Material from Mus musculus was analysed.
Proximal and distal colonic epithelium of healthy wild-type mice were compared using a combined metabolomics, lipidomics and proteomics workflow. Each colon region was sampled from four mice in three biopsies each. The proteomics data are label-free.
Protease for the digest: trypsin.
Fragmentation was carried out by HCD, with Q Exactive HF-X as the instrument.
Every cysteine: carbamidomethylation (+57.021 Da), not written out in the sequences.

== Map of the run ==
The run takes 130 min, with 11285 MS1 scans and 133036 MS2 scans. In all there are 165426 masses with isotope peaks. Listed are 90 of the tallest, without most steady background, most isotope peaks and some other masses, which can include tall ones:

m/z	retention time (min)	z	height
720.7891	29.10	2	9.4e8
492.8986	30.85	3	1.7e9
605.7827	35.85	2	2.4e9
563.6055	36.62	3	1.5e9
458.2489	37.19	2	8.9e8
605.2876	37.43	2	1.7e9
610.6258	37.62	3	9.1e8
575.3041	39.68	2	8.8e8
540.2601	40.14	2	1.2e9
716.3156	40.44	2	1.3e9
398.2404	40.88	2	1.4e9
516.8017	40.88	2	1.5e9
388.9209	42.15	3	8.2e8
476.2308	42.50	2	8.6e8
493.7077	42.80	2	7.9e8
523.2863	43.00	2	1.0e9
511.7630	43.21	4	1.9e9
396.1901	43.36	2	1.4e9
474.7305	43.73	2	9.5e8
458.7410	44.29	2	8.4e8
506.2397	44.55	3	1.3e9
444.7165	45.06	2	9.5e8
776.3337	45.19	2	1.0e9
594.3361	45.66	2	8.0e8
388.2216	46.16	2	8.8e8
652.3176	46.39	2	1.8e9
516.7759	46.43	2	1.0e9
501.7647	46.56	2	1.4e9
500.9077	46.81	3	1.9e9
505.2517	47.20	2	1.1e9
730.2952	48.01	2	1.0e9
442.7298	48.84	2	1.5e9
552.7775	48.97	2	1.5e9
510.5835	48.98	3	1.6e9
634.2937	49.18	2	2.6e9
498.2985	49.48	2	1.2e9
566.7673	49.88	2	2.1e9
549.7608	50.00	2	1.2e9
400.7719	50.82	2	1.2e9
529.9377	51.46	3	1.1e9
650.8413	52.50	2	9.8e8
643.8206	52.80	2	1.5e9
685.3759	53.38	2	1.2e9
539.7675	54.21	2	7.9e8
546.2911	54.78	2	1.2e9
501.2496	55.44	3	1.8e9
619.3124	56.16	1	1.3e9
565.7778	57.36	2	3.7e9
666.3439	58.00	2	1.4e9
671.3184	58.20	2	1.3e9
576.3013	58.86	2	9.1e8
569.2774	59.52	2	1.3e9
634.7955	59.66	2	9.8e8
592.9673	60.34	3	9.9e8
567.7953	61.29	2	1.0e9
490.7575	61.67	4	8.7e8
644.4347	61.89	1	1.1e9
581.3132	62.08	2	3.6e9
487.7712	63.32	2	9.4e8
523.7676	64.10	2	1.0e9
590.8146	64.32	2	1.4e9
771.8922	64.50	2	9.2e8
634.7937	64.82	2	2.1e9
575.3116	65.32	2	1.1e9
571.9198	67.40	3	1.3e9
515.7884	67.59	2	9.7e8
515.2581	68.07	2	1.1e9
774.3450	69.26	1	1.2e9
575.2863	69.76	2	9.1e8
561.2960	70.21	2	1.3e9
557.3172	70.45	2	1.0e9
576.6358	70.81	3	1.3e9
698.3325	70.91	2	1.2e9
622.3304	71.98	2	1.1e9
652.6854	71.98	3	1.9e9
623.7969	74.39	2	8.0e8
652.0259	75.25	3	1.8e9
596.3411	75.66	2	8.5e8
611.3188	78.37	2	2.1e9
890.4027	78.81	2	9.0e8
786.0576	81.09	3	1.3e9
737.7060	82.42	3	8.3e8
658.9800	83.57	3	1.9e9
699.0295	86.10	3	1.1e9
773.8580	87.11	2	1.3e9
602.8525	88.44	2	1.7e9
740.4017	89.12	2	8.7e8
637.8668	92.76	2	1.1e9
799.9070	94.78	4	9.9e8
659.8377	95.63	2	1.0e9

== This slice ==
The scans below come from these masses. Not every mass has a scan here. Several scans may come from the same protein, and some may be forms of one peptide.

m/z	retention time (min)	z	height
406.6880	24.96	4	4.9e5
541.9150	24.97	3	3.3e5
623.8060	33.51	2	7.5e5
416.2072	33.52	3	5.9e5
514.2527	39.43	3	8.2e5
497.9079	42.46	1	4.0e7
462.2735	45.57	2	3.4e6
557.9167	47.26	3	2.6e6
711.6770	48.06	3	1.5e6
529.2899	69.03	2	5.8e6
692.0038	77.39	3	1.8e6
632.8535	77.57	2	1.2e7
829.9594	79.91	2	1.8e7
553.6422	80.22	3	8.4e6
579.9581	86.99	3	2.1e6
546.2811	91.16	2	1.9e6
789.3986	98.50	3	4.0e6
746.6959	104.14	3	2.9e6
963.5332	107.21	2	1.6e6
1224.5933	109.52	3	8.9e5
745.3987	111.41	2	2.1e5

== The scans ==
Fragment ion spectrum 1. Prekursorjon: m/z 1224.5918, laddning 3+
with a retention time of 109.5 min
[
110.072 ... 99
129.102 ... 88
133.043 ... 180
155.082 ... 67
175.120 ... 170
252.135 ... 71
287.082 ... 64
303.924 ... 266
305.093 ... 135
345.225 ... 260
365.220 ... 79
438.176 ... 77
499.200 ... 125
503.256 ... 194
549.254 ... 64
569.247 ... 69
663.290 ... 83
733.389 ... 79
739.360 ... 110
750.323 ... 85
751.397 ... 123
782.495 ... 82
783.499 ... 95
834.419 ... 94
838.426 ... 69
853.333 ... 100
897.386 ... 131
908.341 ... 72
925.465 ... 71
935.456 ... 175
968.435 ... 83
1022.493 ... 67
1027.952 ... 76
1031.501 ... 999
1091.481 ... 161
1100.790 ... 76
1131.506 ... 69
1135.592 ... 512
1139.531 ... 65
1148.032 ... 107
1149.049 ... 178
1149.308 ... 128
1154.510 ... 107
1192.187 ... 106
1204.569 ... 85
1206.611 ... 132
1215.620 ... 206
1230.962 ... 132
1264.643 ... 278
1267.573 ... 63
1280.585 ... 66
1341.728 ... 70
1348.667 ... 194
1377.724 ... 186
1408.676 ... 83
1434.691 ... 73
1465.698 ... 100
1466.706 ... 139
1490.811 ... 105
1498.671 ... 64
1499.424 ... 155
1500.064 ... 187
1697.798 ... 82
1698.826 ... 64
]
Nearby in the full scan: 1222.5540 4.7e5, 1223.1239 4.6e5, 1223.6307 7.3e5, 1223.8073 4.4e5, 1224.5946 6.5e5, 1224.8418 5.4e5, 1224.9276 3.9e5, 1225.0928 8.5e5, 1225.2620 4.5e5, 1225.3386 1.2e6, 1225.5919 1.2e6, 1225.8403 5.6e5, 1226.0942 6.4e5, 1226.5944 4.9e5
Candidates, best first:
1. HNADFCYKLPDSVTFEEGALIEPLSVGIYACR (90%)
Assigned peaks: y1+ at 175.120 | y4+ at 569.247 | y6+ at 739.360 | y7+ at 838.426 | y8+ at 925.465 | y10+ at 1135.592 | y11+ at 1264.643 | y12+ at 1377.724 | y13+ at 1490.811 | b4+ at 438.176 | b7+ at 908.341 | b19++ at 1091.481 | b20++ at 1148.032 | b21++ at 1204.569 | b9-H2O+ at 1131.506 | b25-H2O++ at 1408.676 | imm. H at 110.072 | imm. C(cam) at 133.043

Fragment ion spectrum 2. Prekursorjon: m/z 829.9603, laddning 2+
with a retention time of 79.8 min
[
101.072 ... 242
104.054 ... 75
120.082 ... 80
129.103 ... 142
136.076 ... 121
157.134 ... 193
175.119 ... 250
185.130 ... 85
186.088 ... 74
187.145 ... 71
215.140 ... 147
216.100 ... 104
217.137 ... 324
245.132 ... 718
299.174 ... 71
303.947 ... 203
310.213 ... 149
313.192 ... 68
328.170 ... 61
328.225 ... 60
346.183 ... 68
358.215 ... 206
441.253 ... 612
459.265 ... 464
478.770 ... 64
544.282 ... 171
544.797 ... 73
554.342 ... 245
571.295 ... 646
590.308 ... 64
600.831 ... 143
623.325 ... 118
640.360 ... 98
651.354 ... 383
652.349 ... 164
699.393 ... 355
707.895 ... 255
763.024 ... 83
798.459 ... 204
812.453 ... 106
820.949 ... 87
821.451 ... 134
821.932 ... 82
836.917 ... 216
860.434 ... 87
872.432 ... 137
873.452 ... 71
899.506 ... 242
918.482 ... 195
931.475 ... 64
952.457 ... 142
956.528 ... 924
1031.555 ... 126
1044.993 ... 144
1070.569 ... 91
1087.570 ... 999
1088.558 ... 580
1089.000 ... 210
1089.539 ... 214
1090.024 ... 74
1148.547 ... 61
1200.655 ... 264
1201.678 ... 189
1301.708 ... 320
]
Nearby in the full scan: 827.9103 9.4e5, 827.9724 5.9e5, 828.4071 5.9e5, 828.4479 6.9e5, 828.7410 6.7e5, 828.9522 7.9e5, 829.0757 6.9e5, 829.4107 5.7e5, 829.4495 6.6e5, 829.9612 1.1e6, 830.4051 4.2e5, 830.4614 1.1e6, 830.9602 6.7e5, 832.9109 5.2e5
Candidates, best first:
1. MLITIMGTVKPNANR (99%)
Assigned peaks: y1+ at 175.119 | y5+ at 571.295 | y6+ at 699.393 | y7+ at 798.459 | y8+ at 899.506 | y9+ at 956.528 | y9++ at 478.770 | y10+ at 1087.570 | y11+ at 1200.655 | y11++ at 600.831 | y12+ at 1301.708 | y12++ at 651.354 | y13++ at 707.895 | b2+ at 245.132 | b3+ at 358.215 | b4+ at 459.265 | b4-H2O+ at 441.253 | b5-H2O+ at 554.342 | a2+ at 217.137 | prec-H2O++ at 820.949 | prec-NH3++ at 821.451 | internal-NA at 186.088 | internal-IT-CO at 187.145 | internal-IT at 215.140 | internal-LIT-H2O at 310.213 | internal-LIT at 328.225 | imm. M at 104.054

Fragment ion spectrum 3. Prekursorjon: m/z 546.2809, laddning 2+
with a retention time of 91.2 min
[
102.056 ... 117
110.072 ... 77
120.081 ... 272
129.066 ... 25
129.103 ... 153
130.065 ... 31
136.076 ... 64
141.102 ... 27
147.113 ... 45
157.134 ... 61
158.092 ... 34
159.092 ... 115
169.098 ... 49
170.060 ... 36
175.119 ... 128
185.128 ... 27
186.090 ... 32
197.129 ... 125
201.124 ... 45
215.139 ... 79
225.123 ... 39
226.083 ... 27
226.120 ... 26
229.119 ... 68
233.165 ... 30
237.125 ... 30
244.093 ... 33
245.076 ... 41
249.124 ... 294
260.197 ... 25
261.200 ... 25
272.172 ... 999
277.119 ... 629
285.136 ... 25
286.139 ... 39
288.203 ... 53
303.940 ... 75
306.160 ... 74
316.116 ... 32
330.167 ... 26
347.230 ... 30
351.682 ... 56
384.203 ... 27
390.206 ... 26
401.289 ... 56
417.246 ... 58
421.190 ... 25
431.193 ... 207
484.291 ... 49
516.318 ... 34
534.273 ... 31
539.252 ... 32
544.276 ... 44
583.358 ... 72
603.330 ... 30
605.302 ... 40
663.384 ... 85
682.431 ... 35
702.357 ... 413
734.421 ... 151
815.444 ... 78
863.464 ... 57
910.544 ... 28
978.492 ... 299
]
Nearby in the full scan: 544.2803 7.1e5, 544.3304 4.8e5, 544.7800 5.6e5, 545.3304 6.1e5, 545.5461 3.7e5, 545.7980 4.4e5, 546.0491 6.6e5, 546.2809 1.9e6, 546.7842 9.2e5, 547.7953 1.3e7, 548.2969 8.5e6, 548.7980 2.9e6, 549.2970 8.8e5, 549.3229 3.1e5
Candidates, best first:
1. FELPAFDPR (99%)
Assigned peaks: y1+ at 175.119 | y2+ at 272.172 | y4+ at 534.273 | y5+ at 605.302 | y6+ at 702.357 | y6++ at 351.682 | y7+ at 815.444 | b2+ at 277.119 | b3+ at 390.206 | y1-NH3+ at 158.092 | a2+ at 249.124 | internal-PA-CO at 141.102 | internal-PA at 169.098 | internal-PAFD at 431.193 | imm. E at 102.056 | imm. F at 120.081

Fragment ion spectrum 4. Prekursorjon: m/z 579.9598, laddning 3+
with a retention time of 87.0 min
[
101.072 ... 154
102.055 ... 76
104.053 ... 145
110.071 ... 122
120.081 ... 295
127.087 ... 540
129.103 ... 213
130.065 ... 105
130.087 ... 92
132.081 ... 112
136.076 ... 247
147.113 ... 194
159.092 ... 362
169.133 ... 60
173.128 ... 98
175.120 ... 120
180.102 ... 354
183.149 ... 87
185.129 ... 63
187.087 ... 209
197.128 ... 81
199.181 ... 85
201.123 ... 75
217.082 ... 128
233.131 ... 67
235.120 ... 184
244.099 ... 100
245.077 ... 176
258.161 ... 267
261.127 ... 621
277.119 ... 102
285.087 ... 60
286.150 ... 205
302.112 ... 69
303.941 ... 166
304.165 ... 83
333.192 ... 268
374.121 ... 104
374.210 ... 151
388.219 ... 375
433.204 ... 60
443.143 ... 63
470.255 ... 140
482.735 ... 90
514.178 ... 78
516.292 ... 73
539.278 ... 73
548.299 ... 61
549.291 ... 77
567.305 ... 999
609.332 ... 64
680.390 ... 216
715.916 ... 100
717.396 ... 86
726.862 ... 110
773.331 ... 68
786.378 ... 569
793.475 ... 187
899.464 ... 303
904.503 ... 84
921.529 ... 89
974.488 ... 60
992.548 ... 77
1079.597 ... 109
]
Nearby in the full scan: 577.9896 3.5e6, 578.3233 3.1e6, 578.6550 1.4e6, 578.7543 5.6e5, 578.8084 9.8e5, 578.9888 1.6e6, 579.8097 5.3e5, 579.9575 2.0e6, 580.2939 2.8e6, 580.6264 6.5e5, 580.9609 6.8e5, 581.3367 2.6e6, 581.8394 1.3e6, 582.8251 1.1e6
Candidates, best first:
1. VWDEESAQLLPHWK (99%)
Assigned peaks: y1+ at 147.113 | y2+ at 333.192 | y3+ at 470.255 | y4+ at 567.305 | y5+ at 680.390 | y6+ at 793.475 | y7+ at 921.529 | y9+ at 1079.597 | y12++ at 726.862 | b2+ at 286.150 | y1-H2O+ at 129.103 | y1-NH3+ at 130.087 | y4-H2O+ at 549.291 | y7-NH3+ at 904.503 | a2+ at 258.161 | internal-DEE at 374.121 | imm. Q at 101.072 | imm. E at 102.055 | imm. H at 110.071 | imm. W at 159.092
Likely interfering peptide: IM(ox)LPWDPSGK (2+), giving b2+ at 261.127 | b3+ at 374.210 | y4+ at 388.219 | y7+ at 786.378 | y8+ at 899.464

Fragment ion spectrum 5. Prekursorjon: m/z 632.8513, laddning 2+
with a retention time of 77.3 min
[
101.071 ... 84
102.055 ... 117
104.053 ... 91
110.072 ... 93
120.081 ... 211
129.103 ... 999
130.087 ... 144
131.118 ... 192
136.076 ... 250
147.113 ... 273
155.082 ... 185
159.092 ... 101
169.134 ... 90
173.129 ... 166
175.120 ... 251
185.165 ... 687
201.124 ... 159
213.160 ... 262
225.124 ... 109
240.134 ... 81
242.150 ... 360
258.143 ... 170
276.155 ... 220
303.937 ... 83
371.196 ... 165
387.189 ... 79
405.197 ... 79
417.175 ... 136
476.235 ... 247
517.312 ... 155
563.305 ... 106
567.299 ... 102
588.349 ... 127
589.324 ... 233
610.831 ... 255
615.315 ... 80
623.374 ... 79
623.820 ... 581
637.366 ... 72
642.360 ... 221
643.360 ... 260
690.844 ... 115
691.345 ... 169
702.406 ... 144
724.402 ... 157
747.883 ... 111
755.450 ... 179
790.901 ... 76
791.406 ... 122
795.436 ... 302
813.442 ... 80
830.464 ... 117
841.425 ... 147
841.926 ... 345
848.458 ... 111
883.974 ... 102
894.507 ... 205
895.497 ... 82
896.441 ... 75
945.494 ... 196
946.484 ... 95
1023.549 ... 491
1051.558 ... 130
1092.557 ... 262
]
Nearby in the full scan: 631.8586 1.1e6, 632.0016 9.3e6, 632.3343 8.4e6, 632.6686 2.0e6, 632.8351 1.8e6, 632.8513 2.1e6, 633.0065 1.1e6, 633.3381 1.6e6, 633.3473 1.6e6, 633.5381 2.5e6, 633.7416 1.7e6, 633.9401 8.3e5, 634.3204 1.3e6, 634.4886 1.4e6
Candidates, best first:
1. LQEVASFITTR (99%)
Assigned peaks: y1+ at 175.120 | y5+ at 637.366 | y6+ at 724.402 | y7+ at 795.436 | y8+ at 894.507 | y9+ at 1023.549 | b2+ at 242.150 | b3+ at 371.196 | y10-H2O++ at 567.299 | b2-NH3+ at 225.124 | imm. Q at 101.071 | imm. E at 102.055 | imm. F at 120.081

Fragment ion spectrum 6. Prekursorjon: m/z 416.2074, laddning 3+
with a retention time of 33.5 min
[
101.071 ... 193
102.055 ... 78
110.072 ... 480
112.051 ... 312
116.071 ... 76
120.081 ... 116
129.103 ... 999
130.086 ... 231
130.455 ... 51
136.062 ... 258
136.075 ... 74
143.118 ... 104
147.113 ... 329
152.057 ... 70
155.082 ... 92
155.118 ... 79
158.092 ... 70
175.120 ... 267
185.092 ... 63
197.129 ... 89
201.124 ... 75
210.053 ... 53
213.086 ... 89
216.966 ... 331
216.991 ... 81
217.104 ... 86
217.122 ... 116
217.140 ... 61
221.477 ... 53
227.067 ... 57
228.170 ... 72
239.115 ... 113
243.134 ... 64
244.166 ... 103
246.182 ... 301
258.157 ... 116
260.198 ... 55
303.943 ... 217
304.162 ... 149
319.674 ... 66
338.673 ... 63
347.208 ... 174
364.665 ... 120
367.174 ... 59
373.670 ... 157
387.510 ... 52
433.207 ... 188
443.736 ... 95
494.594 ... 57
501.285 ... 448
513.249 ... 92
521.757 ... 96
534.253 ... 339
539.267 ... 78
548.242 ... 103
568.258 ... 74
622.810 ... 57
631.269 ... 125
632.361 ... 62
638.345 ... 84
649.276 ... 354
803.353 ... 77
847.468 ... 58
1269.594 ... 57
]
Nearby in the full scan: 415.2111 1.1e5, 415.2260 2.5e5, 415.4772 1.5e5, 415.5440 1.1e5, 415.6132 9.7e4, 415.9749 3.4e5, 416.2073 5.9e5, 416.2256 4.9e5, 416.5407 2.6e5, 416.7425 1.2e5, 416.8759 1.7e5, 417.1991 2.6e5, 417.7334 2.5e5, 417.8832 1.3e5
Candidates, best first:
1. KFAPGPDTEER (99%)
Assigned peaks: y1+ at 175.120 | y2+ at 304.162 | y3+ at 433.207 | y3++ at 217.104 | y4+ at 534.253 | y5+ at 649.276 | y6++ at 373.670 | y7+ at 803.353 | b3+ at 347.208 | b5+ at 501.285 | y1-NH3+ at 158.092 | y5-H2O+ at 631.269 | y6-H2O++ at 364.665 | b2-H2O+ at 258.157 | imm. E at 102.055 | imm. F at 120.081

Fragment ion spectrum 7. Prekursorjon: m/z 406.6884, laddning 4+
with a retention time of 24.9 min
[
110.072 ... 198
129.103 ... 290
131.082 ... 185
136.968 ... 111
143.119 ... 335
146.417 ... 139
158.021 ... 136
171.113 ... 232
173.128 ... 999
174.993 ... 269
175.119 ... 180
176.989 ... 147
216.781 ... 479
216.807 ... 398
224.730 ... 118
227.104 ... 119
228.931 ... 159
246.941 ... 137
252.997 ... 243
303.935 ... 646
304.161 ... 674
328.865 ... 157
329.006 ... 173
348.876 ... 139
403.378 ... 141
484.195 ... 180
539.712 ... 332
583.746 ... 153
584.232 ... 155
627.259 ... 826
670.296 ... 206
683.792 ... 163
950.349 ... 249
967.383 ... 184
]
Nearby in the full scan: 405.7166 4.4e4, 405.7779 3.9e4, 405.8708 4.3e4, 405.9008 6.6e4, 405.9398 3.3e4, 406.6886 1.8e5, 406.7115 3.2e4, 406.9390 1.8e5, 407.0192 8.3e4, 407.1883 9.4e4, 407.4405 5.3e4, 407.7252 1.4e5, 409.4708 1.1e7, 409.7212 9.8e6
Candidates, best first:
1. VASLSAQCHNHDER (99%)
Assigned peaks: y1+ at 175.119 | y2+ at 304.161 | y5+ at 670.296 | y7+ at 967.383 | y7++ at 484.195 | y9++ at 583.746 | y10++ at 627.259 | y11++ at 683.792 | b2+ at 171.113 | y7-NH3+ at 950.349 | y8-NH3++ at 539.712 | a2+ at 143.119 | imm. H at 110.072

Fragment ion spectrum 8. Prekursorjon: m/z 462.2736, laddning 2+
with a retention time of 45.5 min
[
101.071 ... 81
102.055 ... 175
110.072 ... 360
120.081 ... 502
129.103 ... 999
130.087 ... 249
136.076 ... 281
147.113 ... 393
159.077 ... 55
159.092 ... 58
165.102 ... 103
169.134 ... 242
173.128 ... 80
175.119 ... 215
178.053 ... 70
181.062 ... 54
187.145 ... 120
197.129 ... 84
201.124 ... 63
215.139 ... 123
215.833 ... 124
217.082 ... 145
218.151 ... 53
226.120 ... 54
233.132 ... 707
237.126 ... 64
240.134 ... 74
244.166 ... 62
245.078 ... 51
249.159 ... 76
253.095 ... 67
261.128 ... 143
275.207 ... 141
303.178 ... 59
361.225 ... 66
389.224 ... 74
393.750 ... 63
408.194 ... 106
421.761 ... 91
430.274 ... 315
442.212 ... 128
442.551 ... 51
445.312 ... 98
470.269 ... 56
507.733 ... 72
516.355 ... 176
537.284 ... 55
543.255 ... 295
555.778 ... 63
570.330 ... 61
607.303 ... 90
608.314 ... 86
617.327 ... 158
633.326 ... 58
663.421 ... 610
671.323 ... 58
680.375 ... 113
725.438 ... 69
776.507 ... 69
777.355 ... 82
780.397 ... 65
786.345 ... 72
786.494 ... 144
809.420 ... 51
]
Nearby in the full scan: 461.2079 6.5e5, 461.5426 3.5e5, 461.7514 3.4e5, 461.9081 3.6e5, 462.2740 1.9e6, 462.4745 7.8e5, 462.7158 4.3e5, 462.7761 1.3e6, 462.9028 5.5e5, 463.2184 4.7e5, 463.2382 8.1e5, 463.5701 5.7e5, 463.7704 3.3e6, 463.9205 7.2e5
Candidates, best first:
1. M(ox)IFAGIKK (99%)
Assigned peaks: y1+ at 147.113 | y2+ at 275.207 | y4+ at 445.312 | y5+ at 516.355 | y6+ at 663.421 | y7+ at 776.507 | b2+ at 261.128 | b3+ at 408.194 | b7++ at 389.224 | y1-H2O+ at 129.103 | y1-NH3+ at 130.087 | b2-CH4SO+ at 197.129 | a2+ at 233.132 | prec-CH4SO++ at 430.274 | imm. F at 120.081

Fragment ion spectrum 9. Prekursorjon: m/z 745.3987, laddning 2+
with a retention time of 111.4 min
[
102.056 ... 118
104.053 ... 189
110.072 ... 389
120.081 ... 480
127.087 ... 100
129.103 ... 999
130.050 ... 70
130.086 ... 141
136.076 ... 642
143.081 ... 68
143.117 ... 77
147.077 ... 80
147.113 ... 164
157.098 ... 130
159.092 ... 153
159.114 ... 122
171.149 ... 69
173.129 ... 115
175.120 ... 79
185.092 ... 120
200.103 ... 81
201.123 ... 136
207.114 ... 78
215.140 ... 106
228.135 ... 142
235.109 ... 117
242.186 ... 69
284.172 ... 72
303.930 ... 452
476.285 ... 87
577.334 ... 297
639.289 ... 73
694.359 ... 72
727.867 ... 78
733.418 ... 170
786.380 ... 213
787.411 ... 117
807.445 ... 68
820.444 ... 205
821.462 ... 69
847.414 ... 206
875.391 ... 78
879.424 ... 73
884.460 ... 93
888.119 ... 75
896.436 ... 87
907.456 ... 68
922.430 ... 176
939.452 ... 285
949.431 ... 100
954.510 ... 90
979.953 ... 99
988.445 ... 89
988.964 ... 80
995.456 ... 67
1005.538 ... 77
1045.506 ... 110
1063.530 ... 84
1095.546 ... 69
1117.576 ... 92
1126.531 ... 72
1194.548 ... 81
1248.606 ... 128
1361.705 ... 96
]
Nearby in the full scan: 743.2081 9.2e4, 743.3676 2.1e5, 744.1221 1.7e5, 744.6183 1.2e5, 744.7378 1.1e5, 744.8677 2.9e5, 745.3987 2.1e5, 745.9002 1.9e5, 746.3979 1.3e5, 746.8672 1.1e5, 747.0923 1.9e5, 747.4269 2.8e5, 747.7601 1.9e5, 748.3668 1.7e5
Candidates, best first:
1. KLMYFLVDFWK (99%)
Assigned peaks: y1+ at 147.113 | y5+ at 694.359 | y6+ at 807.445 | y7+ at 954.510 | y8+ at 1117.576 | y9+ at 1248.606 | y10+ at 1361.705 | b2+ at 242.186 | y1-H2O+ at 129.103 | y1-NH3+ at 130.086 | imm. M at 104.053 | imm. F at 120.081 | imm. Y at 136.076 | imm. W at 159.092

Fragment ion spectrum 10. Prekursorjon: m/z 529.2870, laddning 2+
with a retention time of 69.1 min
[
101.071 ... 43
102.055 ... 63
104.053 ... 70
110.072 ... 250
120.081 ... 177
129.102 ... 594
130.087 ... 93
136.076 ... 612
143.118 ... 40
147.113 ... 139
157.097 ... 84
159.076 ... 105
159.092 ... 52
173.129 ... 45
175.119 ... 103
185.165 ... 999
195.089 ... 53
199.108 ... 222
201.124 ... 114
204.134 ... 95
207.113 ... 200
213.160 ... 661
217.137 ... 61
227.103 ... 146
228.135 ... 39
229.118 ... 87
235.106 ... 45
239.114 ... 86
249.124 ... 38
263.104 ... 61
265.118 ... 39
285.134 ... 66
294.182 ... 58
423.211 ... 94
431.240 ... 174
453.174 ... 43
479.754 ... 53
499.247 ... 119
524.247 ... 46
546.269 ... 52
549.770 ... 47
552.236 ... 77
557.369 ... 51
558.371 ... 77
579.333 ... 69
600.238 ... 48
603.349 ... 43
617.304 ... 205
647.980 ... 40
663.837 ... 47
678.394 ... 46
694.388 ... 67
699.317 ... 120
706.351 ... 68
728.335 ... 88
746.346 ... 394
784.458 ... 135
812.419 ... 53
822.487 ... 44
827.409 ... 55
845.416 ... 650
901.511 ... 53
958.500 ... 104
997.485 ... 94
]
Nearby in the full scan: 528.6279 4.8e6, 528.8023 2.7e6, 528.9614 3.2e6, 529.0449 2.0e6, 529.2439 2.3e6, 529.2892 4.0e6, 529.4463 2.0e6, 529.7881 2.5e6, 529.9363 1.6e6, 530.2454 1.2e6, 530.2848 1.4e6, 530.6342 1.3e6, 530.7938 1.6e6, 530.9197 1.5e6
Candidates, best first:
1. VLVEADHFK (99%)
Assigned peaks: y1+ at 147.113 | y2+ at 294.182 | y3+ at 431.240 | y4+ at 546.269 | y5+ at 617.304 | y6+ at 746.346 | y7+ at 845.416 | y7++ at 423.211 | y8+ at 958.500 | y8++ at 479.754 | b2+ at 213.160 | y1-H2O+ at 129.102 | y1-NH3+ at 130.087 | y6-H2O+ at 728.335 | y7-H2O+ at 827.409 | a2+ at 185.165 | internal-VE-CO at 201.124 | internal-VE at 229.118 | internal-HF at 285.134 | internal-EADH at 453.174 | imm. E at 102.055 | imm. H at 110.072 | imm. F at 120.081

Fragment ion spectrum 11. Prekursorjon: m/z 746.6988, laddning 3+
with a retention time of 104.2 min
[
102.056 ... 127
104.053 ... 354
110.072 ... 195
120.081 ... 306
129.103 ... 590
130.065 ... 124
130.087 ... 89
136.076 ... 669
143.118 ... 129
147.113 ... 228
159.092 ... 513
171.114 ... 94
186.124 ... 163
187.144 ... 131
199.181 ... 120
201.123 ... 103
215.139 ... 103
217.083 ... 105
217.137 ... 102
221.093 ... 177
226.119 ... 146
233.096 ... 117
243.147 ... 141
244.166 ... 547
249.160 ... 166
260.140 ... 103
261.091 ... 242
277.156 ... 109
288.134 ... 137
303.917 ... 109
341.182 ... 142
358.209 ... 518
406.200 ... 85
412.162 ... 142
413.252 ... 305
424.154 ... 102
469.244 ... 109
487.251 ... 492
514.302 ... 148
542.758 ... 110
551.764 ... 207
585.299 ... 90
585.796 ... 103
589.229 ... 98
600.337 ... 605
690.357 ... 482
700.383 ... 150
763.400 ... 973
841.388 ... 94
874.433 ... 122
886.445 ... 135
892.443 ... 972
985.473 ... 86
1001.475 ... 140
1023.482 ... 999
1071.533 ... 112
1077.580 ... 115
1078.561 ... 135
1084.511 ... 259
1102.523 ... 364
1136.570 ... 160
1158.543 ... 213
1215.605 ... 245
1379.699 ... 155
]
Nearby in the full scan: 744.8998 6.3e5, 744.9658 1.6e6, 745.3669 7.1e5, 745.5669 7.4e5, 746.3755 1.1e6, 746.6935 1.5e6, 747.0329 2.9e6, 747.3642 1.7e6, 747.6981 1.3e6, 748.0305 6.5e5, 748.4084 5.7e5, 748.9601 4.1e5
Candidates, best first:
1. NKGITWGEDTLMEYLENPK (99%)
Assigned peaks: y1+ at 147.113 | y2+ at 244.166 | y3+ at 358.209 | y4+ at 487.251 | y5+ at 600.337 | y6+ at 763.400 | y7+ at 892.443 | y8+ at 1023.482 | y9+ at 1136.570 | b2+ at 243.147 | b4+ at 413.252 | b5+ at 514.302 | b6+ at 700.383 | b8+ at 886.445 | b9+ at 1001.475 | b10+ at 1102.523 | b10++ at 551.764 | b11+ at 1215.605 | y1-H2O+ at 129.103 | y1-NH3+ at 130.087 | y3-NH3+ at 341.182 | y4-H2O+ at 469.244 | y7-H2O+ at 874.433 | b2-NH3+ at 226.119 | b10-H2O+ at 1084.511 | b10-H2O++ at 542.758 | internal-GI-CO at 143.118 | internal-GI at 171.114 | internal-KG at 186.124 | internal-IT-CO at 187.144 | internal-IT at 215.139 | internal-DT at 217.083 | internal-ME-CO at 233.096 | internal-YL-CO at 249.160 | internal-TW-CO at 260.140 | internal-ME at 261.091 | internal-YL at 277.156 | internal-TW at 288.134 | internal-EYL at 406.200 | internal-MEY at 424.154 | imm. E at 102.056 | imm. M at 104.053 | imm. Y at 136.076 | imm. W at 159.092

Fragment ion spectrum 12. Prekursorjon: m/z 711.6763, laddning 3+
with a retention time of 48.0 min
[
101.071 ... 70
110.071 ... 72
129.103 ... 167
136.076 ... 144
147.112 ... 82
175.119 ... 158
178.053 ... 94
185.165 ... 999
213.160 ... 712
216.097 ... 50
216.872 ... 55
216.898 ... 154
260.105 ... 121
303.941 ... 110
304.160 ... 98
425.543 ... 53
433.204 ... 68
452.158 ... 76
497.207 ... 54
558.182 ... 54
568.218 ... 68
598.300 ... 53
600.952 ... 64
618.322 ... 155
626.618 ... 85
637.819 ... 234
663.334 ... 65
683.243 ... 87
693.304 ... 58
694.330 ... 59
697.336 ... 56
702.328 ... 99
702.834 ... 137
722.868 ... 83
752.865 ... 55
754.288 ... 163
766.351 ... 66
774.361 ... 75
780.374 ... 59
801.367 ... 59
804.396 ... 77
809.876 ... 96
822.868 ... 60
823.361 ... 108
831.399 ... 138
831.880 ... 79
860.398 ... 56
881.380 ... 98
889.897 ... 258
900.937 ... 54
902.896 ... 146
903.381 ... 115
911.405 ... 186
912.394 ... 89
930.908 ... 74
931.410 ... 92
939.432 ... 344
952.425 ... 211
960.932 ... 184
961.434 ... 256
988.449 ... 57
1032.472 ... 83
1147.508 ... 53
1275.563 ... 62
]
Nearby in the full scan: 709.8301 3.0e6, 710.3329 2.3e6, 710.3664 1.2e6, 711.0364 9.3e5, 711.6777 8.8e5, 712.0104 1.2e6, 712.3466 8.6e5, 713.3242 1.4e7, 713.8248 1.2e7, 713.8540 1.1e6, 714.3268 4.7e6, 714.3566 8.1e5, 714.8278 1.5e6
Candidates, best first: no confident match

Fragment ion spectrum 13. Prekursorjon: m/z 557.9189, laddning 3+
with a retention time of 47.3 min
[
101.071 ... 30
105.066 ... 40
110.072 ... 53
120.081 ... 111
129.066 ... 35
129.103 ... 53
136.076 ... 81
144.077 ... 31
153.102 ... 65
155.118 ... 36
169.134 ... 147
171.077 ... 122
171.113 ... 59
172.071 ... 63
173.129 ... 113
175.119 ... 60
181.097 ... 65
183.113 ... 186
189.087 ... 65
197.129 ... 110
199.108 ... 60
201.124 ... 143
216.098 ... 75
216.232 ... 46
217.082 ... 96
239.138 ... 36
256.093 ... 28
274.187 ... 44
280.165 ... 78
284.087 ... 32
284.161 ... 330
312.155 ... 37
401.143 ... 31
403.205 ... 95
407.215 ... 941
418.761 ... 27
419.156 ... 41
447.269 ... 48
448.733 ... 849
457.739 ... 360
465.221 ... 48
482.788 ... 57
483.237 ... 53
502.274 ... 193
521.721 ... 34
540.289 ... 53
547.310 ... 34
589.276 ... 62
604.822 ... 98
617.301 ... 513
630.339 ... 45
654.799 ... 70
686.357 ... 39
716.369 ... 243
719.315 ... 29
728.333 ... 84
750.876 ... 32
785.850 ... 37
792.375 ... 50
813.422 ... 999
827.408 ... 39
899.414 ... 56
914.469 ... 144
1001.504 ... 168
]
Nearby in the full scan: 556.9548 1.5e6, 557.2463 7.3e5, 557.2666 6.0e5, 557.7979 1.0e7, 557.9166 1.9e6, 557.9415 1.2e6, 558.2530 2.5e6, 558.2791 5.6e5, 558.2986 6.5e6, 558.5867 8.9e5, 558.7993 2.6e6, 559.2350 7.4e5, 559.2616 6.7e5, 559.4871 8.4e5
Candidates, best first:
1. TDFMTFHHDHEVR (90%)
Assigned peaks: y1+ at 175.119 | y2+ at 274.187 | y4+ at 540.289 | y6+ at 792.375 | y7++ at 465.221 | y9++ at 589.276 | y10++ at 654.799 | y11++ at 728.333 | y12++ at 785.850 | b2+ at 217.082 | a2+ at 189.087 | imm. H at 110.072 | imm. F at 120.081
Likely interfering peptide: ISTPVDVNNR (2+), giving b2+ at 201.124 | y3+ at 403.205 | y4+ at 502.274 | y5+ at 617.301 | y6+ at 716.369 | y7+ at 813.422 | y8+ at 914.469 | y9+ at 1001.504

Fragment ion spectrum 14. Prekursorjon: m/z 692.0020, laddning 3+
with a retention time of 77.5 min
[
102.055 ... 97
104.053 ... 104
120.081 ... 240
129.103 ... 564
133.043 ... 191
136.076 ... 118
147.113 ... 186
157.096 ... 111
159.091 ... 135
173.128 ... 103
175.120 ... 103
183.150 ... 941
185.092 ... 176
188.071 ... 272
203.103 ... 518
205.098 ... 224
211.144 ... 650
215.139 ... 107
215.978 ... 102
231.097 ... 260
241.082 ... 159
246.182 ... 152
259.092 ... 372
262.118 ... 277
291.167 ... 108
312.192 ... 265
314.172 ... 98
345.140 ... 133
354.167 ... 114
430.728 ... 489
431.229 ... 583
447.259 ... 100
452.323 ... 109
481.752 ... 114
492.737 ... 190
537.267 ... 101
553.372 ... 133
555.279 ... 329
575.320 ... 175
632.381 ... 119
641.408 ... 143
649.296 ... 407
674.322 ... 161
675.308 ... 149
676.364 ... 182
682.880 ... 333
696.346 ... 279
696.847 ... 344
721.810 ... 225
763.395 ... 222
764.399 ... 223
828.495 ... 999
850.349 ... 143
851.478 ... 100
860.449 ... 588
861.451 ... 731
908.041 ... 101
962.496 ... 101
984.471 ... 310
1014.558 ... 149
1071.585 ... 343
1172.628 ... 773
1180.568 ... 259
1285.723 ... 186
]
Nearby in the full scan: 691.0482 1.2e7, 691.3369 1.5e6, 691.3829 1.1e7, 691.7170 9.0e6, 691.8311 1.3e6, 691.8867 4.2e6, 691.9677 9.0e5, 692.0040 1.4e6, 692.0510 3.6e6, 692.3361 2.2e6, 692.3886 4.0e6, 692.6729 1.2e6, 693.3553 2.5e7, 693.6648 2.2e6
Candidates, best first:
1. KSNVIVMCGTPESFYDVK (60%)
2. none of these (40%)
Assigned peaks: y1+ at 147.113 | y2+ at 246.182 | y8+ at 984.471 | y8++ at 492.737 | y1-H2O+ at 129.103 | imm. E at 102.055 | imm. M at 104.053 | imm. F at 120.081 | imm. C(cam) at 133.043 | imm. Y at 136.076
Likely interfering peptide: EELSSLKPILTPSTGAGVGSK (3+), giving b2+ at 259.092 | y3+ at 291.167 | y5+ at 447.259 | y7+ at 575.320 | y8+ at 676.364 | y9+ at 763.395 | y10+ at 860.449

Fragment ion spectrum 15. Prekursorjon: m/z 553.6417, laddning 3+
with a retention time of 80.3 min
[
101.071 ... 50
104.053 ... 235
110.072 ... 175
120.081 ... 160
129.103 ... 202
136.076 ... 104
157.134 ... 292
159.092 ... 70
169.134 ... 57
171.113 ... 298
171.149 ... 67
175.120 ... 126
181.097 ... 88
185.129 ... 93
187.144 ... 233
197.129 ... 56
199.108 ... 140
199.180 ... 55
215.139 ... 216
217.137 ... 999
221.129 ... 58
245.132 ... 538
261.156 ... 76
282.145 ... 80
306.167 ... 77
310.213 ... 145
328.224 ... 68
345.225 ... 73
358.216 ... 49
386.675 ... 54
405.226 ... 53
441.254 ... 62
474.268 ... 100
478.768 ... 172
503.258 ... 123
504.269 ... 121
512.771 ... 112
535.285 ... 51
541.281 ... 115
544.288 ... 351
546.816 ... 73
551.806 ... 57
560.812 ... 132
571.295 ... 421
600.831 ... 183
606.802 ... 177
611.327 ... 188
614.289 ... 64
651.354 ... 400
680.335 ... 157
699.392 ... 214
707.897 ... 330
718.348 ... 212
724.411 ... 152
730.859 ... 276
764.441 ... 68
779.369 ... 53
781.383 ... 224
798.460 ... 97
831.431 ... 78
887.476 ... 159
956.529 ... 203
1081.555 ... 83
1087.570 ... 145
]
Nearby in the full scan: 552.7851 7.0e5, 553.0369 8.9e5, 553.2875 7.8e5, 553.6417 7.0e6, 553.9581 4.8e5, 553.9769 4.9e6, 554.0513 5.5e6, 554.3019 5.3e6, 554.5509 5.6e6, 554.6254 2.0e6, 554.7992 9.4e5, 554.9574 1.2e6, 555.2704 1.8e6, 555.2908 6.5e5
The same neutral mass as scan 2, at another charge. The peaks in common include that scan's y6+, y7+, y9+, y9++, y10+, y11++, y12++ and y13++.
Candidates, best first:
1. MLITIMGTVKPNANR (99%)
Assigned peaks: y1+ at 175.120 | y5+ at 571.295 | y6+ at 699.392 | y7+ at 798.460 | y9+ at 956.529 | y9++ at 478.768 | y10+ at 1087.570 | y10++ at 544.288 | y11++ at 600.831 | y12++ at 651.354 | y13++ at 707.897 | y14++ at 764.441 | b2+ at 245.132 | b3+ at 358.216 | y10-H2O++ at 535.285 | b4-H2O+ at 441.254 | a2+ at 217.137 | internal-IT-CO at 187.144 | internal-IT-H2O at 197.129 | internal-IT at 215.139 | internal-LIT-H2O at 310.213 | internal-LIT at 328.224 | imm. M at 104.053

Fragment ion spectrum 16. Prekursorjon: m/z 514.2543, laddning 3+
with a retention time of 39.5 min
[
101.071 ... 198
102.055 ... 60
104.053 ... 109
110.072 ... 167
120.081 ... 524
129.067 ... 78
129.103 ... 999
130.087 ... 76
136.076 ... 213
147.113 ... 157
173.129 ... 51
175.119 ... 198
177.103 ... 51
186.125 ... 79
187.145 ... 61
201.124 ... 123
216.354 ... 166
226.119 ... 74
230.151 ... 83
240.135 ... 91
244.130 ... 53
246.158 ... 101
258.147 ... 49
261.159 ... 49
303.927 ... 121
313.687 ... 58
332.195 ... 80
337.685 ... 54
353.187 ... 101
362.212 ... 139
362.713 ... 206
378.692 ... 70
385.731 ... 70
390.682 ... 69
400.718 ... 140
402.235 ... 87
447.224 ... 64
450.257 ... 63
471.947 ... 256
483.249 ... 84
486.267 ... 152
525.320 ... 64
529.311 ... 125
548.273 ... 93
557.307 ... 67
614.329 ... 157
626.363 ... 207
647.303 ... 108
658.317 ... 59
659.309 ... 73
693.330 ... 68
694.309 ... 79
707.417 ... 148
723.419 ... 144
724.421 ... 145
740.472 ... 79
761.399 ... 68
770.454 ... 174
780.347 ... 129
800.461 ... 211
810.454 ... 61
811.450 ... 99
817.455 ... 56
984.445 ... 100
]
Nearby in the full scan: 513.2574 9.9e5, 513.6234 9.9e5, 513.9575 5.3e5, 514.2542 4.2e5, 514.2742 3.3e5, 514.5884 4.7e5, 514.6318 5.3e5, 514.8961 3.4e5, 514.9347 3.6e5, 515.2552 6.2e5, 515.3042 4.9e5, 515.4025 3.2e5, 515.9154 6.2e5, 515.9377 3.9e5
Candidates, best first:
1. KTGQAAGFS(-h2o)YTDANK (70%)
2. KTGQAAGFSYT(-h2o)DANK (15%)
3. none of these (15%)
Same sequence; the site is what is uncertain.
Assigned peaks under the best match: y1+ at 147.113 | y2+ at 261.159 | y3+ at 332.195 | y4+ at 447.224 | y5+ at 548.273 | y7+ at 780.347 | y7++ at 390.682 | y9+ at 984.445 | b2+ at 230.151 | b5+ at 486.267 | b6+ at 557.307 | b7+ at 614.329 | b8+ at 761.399 | y1-H2O+ at 129.103 | y1-NH3+ at 130.087 | y2-NH3+ at 244.130 | y6-H2O+ at 693.330 | y6-NH3+ at 694.309 | y13-H2O++ at 647.303 | a6+ at 529.311 | imm. Q at 101.071 | imm. F at 120.081 | imm. Y at 136.076

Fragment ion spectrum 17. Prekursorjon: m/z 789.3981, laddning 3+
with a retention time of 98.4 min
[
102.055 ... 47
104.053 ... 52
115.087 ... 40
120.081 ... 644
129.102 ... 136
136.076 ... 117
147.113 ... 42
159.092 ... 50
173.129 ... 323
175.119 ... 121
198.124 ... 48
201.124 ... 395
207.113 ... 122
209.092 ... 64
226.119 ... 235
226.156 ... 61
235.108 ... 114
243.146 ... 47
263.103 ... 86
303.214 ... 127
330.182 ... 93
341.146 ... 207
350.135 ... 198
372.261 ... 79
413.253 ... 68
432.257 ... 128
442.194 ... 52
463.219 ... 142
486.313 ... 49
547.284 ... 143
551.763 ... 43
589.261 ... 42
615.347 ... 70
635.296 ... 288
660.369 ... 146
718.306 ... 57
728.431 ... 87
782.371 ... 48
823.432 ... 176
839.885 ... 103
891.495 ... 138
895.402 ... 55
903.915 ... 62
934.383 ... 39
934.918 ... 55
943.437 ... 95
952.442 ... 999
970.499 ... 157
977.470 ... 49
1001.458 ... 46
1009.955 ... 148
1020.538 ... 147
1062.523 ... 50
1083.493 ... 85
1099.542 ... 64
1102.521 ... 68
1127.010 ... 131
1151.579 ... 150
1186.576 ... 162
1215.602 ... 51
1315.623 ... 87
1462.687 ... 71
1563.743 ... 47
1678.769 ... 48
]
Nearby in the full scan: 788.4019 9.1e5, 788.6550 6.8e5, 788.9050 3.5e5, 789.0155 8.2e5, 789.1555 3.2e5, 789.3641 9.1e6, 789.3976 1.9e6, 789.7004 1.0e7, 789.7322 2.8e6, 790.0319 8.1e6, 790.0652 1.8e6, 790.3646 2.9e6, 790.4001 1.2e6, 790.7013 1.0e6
Against scan 11, the neutral mass is about 128.10 Da heavier. Shared peaks include scan 11's b2+, b4+, b10+, b10++, b11+ and y1+. Shifted by that mass: that scan's y2+ to 372.261 (y3+ here), y4+ to 615.347 (y5+ here), y5+ to 728.431 (y6+ here), y6+ to 891.495 (y7+ here), y7+ to 1020.538 (y8+ here).
Candidates, best first:
1. NKGITWGEDTLMEYLENPKK (99%)
Assigned peaks: y1+ at 147.113 | y3+ at 372.261 | y5+ at 615.347 | y6+ at 728.431 | y7+ at 891.495 | y8+ at 1020.538 | y9+ at 1151.579 | y16++ at 977.470 | y18++ at 1062.523 | b2+ at 243.146 | b4+ at 413.253 | b10+ at 1102.521 | b10++ at 551.763 | b11+ at 1215.602 | y1-H2O+ at 129.102 | b2-NH3+ at 226.119 | b4-H2O++ at 198.124 | internal-ENP at 341.146 | imm. E at 102.055 | imm. M at 104.053 | imm. Y at 136.076 | imm. W at 159.092
Likely interfering peptide: ISFDPQDTFESEFYLDEKR (3+), giving y1+ at 175.119 | b2+ at 201.124 | y2+ at 303.214 | y3+ at 432.257 | b4+ at 463.219 | y4+ at 547.284 | y5+ at 660.369 | y6+ at 823.432 | y7+ at 970.499 | y8+ at 1099.542 | y9+ at 1186.576 | y10+ at 1315.623 | y11+ at 1462.687 | y12+ at 1563.743 | y13+ at 1678.769

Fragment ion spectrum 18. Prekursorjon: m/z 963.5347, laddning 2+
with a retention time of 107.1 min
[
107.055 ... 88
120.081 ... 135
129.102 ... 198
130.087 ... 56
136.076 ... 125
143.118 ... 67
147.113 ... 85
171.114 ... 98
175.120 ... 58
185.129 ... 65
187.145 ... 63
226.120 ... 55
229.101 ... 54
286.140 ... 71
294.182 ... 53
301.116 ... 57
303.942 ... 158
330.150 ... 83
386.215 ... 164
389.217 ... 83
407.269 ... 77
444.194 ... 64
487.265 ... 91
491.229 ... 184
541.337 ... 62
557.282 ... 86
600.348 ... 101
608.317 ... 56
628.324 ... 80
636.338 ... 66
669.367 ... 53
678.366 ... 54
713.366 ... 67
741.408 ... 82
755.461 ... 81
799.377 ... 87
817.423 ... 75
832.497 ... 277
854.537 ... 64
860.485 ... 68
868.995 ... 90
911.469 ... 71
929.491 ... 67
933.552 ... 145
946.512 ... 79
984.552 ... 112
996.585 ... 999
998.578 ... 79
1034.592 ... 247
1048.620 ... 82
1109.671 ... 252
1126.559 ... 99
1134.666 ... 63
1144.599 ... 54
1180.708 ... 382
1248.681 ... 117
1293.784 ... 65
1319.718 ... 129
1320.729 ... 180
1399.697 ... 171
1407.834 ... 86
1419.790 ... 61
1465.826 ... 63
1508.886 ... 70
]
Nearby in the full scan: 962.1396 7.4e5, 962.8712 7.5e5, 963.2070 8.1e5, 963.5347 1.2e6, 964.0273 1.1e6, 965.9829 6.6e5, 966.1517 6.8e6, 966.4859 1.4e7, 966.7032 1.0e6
Candidates, best first:
1. TSPMTNLALPSLVLTPNR isolated at M+1 (99%)
Assigned peaks: y1+ at 175.120 | y3+ at 386.215 | y4+ at 487.265 | y5+ at 600.348 | y9+ at 996.585 | y10+ at 1109.671 | y11+ at 1180.708 | y12+ at 1293.784 | y13+ at 1407.834 | y14+ at 1508.886 | y16++ at 868.995 | b3+ at 286.140 | y16-NH3++ at 860.485 | b9-H2O+ at 911.469 | internal-PMT at 330.150 | internal-PMTN at 444.194

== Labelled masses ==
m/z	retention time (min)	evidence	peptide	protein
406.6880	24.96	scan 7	VASLSAQCHNHDER	Sun1
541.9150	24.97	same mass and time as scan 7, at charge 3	VASLSAQCHNHDER	Sun1
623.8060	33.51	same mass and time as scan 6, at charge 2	KFAPGPDTEER	Thtpa
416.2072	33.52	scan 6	KFAPGPDTEER	Thtpa
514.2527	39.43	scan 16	KTGQAAGFS(-h2o)YTDANK (site uncertain)	Cycs
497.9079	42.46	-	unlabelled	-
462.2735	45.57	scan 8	M(ox)IFAGIKK	Cycs (or a close relative)
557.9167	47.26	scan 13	TDFMTFHHDHEVR	Sun1
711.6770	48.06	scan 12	unlabelled	-
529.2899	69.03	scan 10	VLVEADHFK	Lgals3
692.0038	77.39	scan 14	KSNVIVMCGTPESFYDVK (uncertain)	Gucy2c, if the peptide is right
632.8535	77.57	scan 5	LQEVASFITTR	Thtpa
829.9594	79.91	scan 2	MLITIMGTVKPNANR	Lgals3
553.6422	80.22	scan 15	MLITIMGTVKPNANR	Lgals3
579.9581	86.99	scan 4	VWDEESAQLLPHWK	Ssh3
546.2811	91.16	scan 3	FELPAFDPR	Pnkp
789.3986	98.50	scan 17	NKGITWGEDTLMEYLENPKK	Cycs
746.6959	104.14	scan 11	NKGITWGEDTLMEYLENPK	Cycs
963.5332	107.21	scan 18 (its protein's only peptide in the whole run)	TSPMTNLALPSLVLTPNR isolated at M+1	Wdsub1 (rests on one peptide)
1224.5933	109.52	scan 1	HNADFCYKLPDSVTFEEGALIEPLSVGIYACR	Sord
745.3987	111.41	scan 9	KLMYFLVDFWK	Gucy2c

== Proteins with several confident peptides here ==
- Scans 2, 10 and 15: 2 peptides of Galectin-3 (Lgals3, P16110). These scans cover residues 144-158 and 216-224 of its 264 residues.
- Scans 5 and 6: 2 peptides of Thiamine-triphosphatase (Thtpa, Q8JZL3). These scans cover residues 11-21 and 115-125 of its 224 residues.
- Scans 7 and 13: 2 peptides of SUN domain-containing protein 1 (Sun1, Q9D666). These scans cover residues 494-507 and 557-569 of its 913 residues.
- Scans 8, 11, 16 and 17: 4 peptides of Cytochrome c, somatic (Cycs, P62897). These scans cover residues 40-74 and 81-88 of its 105 residues. 1 of the peptides could also come from a close relative.